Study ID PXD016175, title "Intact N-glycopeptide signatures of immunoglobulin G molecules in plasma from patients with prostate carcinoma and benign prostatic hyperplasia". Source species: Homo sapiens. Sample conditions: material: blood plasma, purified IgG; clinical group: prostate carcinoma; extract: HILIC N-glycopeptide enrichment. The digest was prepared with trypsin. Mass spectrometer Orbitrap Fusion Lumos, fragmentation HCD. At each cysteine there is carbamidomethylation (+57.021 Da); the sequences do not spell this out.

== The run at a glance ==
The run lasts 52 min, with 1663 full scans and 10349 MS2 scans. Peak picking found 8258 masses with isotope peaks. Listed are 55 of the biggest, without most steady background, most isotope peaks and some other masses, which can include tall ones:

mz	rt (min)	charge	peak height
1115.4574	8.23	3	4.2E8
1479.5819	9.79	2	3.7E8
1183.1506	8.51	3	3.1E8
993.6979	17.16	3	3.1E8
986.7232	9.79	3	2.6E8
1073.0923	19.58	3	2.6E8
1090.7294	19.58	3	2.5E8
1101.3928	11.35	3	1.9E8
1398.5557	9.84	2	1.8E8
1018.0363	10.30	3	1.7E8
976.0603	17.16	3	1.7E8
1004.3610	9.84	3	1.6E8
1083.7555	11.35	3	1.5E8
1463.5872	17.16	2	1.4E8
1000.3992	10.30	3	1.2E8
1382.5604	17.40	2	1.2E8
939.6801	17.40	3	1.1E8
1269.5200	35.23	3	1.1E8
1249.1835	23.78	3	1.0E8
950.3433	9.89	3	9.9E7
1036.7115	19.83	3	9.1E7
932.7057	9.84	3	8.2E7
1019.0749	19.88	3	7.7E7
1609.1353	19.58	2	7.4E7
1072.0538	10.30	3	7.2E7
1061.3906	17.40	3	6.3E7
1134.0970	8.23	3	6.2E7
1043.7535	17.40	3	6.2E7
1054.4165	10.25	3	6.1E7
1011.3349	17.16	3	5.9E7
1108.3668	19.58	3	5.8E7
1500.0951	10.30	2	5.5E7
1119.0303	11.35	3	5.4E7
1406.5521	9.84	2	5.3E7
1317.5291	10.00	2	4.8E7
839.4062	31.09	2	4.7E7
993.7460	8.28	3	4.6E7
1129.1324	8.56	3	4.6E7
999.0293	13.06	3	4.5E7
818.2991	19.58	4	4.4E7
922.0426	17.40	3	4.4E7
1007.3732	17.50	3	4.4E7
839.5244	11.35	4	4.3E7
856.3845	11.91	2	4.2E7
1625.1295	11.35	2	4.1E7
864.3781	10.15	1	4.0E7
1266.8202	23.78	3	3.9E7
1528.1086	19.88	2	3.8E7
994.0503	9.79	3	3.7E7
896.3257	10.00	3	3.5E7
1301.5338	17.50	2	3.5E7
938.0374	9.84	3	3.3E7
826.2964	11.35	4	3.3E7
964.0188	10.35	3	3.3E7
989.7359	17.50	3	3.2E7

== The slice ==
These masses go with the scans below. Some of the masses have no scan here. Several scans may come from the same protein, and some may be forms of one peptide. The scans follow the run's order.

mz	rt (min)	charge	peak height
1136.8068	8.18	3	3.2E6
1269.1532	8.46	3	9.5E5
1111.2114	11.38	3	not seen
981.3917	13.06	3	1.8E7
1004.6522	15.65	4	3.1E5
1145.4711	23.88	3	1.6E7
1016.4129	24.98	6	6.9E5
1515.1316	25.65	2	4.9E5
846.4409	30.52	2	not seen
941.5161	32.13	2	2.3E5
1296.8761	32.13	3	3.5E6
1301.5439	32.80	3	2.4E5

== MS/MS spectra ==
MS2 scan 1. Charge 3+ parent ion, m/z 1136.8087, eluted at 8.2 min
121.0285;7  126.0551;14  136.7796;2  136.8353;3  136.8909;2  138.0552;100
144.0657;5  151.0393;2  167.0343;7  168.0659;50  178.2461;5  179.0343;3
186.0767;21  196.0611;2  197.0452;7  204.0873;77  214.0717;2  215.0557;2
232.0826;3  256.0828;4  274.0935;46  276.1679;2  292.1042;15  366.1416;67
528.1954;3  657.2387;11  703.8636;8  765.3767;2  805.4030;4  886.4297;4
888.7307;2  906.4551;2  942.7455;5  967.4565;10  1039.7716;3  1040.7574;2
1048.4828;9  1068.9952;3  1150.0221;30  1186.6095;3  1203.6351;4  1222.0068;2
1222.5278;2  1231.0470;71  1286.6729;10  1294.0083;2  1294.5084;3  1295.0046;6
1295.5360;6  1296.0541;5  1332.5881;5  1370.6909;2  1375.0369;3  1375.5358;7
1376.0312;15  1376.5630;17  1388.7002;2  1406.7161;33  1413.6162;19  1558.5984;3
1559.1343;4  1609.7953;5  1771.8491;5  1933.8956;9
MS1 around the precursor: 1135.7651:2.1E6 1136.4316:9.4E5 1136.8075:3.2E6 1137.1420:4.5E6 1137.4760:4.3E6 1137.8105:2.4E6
Possible identities: unassigned

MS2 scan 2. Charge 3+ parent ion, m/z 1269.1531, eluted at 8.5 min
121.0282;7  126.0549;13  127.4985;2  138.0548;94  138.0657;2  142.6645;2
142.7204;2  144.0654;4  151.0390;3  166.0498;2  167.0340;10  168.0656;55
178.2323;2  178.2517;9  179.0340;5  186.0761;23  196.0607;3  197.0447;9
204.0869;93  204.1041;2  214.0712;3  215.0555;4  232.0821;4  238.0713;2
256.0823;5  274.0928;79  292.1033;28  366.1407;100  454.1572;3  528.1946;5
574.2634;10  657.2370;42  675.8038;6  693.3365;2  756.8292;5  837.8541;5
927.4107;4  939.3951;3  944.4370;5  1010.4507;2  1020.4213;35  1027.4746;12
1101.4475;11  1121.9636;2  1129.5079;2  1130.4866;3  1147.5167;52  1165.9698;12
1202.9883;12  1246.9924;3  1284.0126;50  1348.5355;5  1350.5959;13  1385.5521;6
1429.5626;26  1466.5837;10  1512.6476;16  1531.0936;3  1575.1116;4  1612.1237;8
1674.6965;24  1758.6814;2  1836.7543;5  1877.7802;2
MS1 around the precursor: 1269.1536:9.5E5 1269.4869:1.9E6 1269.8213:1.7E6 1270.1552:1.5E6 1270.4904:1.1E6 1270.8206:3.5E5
Possible identities: not identified

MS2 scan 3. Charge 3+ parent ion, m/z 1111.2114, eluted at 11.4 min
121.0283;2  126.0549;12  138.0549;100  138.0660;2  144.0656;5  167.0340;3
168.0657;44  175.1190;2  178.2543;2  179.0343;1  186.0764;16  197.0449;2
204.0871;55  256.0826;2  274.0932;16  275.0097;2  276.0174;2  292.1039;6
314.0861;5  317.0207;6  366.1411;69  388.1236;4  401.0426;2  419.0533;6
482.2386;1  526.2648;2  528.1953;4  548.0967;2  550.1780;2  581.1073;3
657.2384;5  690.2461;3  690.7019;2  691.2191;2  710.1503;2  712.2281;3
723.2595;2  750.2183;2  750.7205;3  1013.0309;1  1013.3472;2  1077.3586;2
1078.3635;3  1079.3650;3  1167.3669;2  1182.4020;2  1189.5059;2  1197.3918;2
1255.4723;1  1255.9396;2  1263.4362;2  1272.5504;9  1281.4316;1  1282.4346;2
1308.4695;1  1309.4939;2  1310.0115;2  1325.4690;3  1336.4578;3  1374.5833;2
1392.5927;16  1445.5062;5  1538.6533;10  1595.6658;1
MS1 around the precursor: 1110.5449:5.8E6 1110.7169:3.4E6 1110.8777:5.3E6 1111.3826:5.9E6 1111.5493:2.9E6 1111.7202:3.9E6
Possible identities: {"FNWYVDGVEVHNAKTKPREEQYNSTYR isolated at M+1": "55%", "none of these": "45%"}
Peaks accounted for:
y(1) 175.12
y(4) 526.26
y(9) 1189.51

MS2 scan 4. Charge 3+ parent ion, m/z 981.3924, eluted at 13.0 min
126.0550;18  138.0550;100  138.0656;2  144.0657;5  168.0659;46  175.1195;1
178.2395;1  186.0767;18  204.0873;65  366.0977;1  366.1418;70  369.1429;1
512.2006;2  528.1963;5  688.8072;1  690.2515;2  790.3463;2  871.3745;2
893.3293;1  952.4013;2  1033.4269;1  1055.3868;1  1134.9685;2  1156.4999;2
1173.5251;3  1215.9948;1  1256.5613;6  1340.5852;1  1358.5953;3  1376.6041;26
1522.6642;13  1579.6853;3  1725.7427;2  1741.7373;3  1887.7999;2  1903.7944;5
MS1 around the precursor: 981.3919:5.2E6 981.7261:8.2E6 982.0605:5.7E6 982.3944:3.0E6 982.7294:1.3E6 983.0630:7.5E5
Possible identities: not identified

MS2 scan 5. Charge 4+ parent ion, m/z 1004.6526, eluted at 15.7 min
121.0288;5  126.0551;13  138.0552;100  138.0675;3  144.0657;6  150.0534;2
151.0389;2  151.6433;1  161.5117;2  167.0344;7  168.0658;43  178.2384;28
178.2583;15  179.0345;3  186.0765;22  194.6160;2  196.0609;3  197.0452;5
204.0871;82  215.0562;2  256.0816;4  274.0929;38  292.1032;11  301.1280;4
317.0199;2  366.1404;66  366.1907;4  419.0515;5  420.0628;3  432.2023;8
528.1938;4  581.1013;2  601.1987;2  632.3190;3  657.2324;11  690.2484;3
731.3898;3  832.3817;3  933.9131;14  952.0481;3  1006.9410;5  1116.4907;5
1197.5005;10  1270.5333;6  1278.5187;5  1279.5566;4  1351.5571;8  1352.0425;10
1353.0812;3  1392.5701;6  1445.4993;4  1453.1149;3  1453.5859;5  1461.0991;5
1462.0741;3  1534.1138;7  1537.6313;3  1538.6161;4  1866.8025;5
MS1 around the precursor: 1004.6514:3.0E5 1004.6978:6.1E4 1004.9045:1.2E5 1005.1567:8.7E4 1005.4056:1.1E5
Possible identities: {"HYTN[Glycan:HexNAc4Hex5Fuc1NeuAc2]SSQDVTVPCR isolated at M+1": "90%"}
Peaks accounted for:
y(3) 432.20
y(5) 632.32
y(6) 731.39
y(6)++ 366.19
b(2) 301.13
oxonium HexNAc fragment 138.06
oxonium HexNAc fragment 144.07
oxonium HexNAc-2H2O 168.07
oxonium HexNAc-H2O 186.08
oxonium HexNAc 204.09
oxonium NeuAc-H2O 274.09
oxonium NeuAc 292.10
oxonium HexHexNAc 366.14
oxonium Hex2HexNAc 528.19
oxonium HexHexNAcNeuAc 657.23
Y0++ 832.38
Y1++ 933.91
Y1+Fuc++ 1006.94
Y3++ 1116.49
Y4++ 1197.50
Y5++ 1278.52
Y1 1866.80

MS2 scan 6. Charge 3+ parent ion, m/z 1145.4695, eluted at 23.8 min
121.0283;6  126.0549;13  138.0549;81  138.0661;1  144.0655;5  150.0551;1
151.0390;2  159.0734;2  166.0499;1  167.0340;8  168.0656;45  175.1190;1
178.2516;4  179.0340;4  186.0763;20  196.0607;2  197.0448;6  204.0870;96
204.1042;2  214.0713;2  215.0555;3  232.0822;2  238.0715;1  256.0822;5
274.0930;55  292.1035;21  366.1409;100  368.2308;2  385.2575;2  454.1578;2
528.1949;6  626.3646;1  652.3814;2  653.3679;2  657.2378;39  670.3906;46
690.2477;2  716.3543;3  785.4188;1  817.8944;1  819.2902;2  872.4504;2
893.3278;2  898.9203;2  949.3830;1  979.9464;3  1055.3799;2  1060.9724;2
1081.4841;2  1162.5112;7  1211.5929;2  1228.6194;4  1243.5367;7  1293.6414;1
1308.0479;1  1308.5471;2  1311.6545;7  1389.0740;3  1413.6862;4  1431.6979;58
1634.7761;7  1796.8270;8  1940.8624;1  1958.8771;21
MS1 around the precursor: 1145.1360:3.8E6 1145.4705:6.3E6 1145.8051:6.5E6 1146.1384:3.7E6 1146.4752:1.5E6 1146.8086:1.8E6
Possible identities: {"EN[Glycan:HexNAc4Hex5NeuAc2]ISDPTSPLR isolated at M+1": "90%"}
Peaks accounted for:
y(1) 175.12
y(3) 385.26
y(6) 670.39
y(7) 785.42
y(8) 872.45
y(3)-NH3 368.23
y(6)-H2O 652.38
y(6)-NH3 653.37
oxonium HexNAc fragment 138.05
oxonium HexNAc fragment 144.07
oxonium HexNAc-2H2O 168.07
oxonium HexNAc-H2O 186.08
oxonium HexNAc 204.09
oxonium NeuAc-H2O 274.09
oxonium NeuAc 292.10
oxonium HexHexNAc 366.14
oxonium Hex2HexNAc 528.19
oxonium HexHexNAcNeuAc 657.24
Y1++ 716.35
Y2++ 817.89
Y3++ 898.92
Y4++ 979.95
Y5++ 1060.97
Y0 1228.62
Y1 1431.70
Y2 1634.78
Y3 1796.83
Y4 1958.88

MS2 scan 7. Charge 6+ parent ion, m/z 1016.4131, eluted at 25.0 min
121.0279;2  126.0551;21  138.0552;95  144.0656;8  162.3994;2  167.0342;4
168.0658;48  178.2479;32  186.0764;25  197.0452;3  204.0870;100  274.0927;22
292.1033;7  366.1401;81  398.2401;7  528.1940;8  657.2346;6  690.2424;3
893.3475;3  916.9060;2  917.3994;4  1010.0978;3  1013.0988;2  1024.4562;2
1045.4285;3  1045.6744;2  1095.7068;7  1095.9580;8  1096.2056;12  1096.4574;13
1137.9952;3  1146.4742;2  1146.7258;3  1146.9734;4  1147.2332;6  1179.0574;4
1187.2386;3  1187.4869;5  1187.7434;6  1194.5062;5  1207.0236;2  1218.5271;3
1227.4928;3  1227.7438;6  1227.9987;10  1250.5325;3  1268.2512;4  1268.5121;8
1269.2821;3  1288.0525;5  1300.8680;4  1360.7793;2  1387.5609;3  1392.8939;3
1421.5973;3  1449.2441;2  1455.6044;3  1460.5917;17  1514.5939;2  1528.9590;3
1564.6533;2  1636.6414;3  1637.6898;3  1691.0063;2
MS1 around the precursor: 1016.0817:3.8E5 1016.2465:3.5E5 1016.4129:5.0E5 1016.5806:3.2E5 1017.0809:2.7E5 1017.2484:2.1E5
Possible identities: unknown

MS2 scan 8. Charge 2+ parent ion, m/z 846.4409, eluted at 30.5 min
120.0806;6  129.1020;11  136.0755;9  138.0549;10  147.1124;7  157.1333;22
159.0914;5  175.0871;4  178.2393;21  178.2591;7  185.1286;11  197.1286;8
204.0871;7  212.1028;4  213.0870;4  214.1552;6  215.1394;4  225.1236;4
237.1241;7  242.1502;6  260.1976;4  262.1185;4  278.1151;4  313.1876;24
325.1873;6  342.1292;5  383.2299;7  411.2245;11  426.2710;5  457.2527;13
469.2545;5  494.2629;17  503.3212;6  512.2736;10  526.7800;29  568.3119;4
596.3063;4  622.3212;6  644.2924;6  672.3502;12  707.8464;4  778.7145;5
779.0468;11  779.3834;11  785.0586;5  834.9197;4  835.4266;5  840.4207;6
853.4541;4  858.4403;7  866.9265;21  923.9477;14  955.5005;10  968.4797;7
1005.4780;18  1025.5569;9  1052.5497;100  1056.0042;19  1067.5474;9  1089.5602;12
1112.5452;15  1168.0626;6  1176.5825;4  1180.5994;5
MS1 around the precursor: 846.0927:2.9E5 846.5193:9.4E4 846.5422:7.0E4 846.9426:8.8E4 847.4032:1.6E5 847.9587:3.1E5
Possible identities: {"FKWYVDGVEVHNAK": "70%", "none of these": "30%"}
Peaks accounted for:
y(1) 147.11
y(4) 469.25
y(5) 568.31
y(8) 853.45
y(9) 968.48
y(10) 1067.55
y(1)-H2O 129.10
immonium F 120.08
immonium Y 136.08
immonium W 159.09

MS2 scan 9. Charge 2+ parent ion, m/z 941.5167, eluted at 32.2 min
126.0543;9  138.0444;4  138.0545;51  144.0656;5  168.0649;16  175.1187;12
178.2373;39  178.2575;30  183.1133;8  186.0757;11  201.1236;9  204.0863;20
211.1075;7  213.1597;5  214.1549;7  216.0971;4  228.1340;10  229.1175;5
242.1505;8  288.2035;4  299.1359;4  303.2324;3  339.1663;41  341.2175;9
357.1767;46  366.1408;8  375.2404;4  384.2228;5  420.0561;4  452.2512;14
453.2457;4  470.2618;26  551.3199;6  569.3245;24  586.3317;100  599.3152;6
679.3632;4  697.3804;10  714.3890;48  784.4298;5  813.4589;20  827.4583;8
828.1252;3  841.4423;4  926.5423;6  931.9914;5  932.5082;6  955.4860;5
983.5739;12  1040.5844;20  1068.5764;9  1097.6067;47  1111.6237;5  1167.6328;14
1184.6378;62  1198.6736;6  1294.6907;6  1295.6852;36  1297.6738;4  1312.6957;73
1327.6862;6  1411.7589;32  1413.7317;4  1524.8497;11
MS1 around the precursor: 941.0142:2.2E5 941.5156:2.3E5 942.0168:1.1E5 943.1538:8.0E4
Possible identities: none found

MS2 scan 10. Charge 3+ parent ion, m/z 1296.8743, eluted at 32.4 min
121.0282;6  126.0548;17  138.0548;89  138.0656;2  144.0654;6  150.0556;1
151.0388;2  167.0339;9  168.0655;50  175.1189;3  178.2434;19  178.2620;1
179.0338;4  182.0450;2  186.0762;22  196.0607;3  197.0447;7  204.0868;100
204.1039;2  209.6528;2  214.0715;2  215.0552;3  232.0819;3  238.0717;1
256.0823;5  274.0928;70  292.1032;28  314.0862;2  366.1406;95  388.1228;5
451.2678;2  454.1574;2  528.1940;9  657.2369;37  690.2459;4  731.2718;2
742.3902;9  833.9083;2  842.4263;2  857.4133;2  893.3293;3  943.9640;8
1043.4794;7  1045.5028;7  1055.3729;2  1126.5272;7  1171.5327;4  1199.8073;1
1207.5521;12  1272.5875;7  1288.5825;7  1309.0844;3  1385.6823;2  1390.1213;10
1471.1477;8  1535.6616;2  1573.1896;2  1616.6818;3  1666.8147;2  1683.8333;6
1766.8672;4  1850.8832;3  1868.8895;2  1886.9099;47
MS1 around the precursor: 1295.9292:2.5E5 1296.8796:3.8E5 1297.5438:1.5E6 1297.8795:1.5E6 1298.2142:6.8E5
Possible identities: {"LAN[Glycan:HexNAc4Hex5NeuAc2]LTQGEDQYYLR": "90%"}
Peaks accounted for:
y(1) 175.12
y(3) 451.27
y(5) 742.39
y(6) 857.41
y(8) 1043.48
y(9) 1171.53
y(10) 1272.59
y(11) 1385.68
oxonium HexNAc fragment 138.05
oxonium HexNAc fragment 144.07
oxonium HexNAc-2H2O 168.07
oxonium HexNAc-H2O 186.08
oxonium HexNAc 204.09
oxonium NeuAc-H2O 274.09
oxonium NeuAc 292.10
oxonium HexHexNAc 366.14
oxonium Hex2HexNAc 528.19
oxonium HexHexNAcNeuAc 657.24
Y0++ 842.43
Y1++ 943.96
Y2++ 1045.50
Y3++ 1126.53
Y4++ 1207.55
Y5++ 1288.58
Y0 1683.83
Y1 1886.91

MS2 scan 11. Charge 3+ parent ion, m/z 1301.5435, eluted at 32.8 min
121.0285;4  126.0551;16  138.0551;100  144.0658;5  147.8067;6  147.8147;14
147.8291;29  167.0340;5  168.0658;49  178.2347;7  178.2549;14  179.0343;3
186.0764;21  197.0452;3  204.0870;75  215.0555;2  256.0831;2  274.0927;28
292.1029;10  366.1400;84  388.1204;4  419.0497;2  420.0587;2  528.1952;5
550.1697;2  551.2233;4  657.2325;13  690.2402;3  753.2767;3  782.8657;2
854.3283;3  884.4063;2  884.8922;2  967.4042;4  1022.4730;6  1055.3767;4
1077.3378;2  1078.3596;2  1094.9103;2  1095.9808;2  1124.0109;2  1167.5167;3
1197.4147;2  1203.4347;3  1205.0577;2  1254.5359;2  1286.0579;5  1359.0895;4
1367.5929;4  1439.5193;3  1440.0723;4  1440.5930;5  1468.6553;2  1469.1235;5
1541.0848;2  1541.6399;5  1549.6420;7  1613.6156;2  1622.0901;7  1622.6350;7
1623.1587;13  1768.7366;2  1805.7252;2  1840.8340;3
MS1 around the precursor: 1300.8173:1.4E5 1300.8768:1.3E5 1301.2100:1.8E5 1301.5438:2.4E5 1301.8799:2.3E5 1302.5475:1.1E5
Possible identities: {"YLPVNSSLLTSDCSER with an N-glycan of about 2061 Da, composition not settled, taking the precursor as the M+1 isotope peak": "90%"}
Peaks accounted for:
y(4) 551.22
y(6) 753.28
y(7) 854.33
y(8) 967.40
y(10) 1167.52
y(14)++ 782.87
oxonium HexNAc fragment 138.06
oxonium HexNAc fragment 144.07
oxonium HexNAc-2H2O 168.07
oxonium HexNAc-H2O 186.08
oxonium HexNAc 204.09
oxonium HexHexNAc 366.14
oxonium Hex2HexNAc 528.20
Y1++ 1022.47
Y2++ 1124.01
Y3++ 1205.06
Y4++ 1286.06

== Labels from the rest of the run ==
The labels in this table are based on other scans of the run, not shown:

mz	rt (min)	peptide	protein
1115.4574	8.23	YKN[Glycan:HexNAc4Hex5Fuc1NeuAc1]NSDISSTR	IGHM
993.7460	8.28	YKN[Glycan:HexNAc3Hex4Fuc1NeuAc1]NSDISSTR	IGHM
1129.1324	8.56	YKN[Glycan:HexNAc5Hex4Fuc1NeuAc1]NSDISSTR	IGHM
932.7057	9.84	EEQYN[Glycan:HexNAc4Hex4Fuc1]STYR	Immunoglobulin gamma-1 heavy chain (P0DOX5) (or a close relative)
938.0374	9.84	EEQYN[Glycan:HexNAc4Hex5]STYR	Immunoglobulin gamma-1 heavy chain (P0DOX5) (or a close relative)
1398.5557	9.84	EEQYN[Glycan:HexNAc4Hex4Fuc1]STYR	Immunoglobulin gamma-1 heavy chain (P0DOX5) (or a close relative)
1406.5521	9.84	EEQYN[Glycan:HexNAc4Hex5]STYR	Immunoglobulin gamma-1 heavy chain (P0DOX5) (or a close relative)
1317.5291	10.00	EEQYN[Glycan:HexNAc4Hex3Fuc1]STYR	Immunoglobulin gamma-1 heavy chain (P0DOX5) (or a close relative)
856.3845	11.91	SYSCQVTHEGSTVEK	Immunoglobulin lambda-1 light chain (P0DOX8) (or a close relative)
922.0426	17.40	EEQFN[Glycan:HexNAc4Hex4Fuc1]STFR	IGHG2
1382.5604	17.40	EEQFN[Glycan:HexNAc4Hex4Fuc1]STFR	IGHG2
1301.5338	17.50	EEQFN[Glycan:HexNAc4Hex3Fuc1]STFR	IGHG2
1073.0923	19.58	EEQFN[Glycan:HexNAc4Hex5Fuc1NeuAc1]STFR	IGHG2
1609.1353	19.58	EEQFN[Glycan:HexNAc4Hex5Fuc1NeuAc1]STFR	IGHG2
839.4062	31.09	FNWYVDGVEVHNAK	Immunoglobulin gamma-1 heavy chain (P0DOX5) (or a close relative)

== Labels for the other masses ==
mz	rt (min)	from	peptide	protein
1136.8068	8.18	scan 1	unknown	-
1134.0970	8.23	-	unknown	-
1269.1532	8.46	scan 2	unknown	-
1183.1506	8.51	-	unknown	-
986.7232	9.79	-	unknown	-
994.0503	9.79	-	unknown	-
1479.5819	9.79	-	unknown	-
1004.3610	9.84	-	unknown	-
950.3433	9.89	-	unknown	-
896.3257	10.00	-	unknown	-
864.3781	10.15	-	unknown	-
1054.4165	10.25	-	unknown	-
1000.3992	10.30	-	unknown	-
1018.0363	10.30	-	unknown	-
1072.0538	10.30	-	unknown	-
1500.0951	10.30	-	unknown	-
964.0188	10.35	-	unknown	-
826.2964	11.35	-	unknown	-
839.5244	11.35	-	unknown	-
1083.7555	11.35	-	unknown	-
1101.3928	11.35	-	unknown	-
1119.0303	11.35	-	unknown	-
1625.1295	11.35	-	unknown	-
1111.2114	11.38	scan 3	FNWYVDGVEVHNAKTKPREEQYNSTYR isolated at M+1 (uncertain)	Immunoglobulin gamma-1 heavy chain (P0DOX5) (or a close relative), if the peptide is right
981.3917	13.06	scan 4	unknown	-
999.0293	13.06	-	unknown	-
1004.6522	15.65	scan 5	HYTN[Glycan:HexNAc4Hex5Fuc1NeuAc2]SSQDVTVPCR isolated at M+1	Immunoglobulin alpha-2 heavy chain (P0DOX2) (or a close relative)
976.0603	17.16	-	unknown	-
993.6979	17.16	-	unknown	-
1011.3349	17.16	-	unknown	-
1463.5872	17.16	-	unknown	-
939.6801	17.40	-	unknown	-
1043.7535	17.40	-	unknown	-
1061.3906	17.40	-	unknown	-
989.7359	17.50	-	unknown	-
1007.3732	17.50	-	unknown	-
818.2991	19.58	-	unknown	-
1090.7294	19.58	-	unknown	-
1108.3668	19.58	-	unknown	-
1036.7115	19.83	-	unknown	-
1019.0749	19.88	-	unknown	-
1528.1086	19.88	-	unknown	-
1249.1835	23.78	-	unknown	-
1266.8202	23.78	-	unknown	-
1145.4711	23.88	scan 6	EN[Glycan:HexNAc4Hex5NeuAc2]ISDPTSPLR isolated at M+1	JCHAIN
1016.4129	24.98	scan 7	unknown	-
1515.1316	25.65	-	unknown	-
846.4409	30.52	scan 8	FKWYVDGVEVHNAK (uncertain)	IGHG3, if the peptide is right
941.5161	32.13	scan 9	unknown	-
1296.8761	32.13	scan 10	LAN[Glycan:HexNAc4Hex5NeuAc2]LTQGEDQYYLR	CLU
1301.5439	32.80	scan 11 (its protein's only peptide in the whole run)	YLPVNSSLLTSDCSER, glycosylated (about 2061 Da of glycan, composition uncertain), taking the precursor as the M+1 isotope peak	FCGBP (rests on one peptide)
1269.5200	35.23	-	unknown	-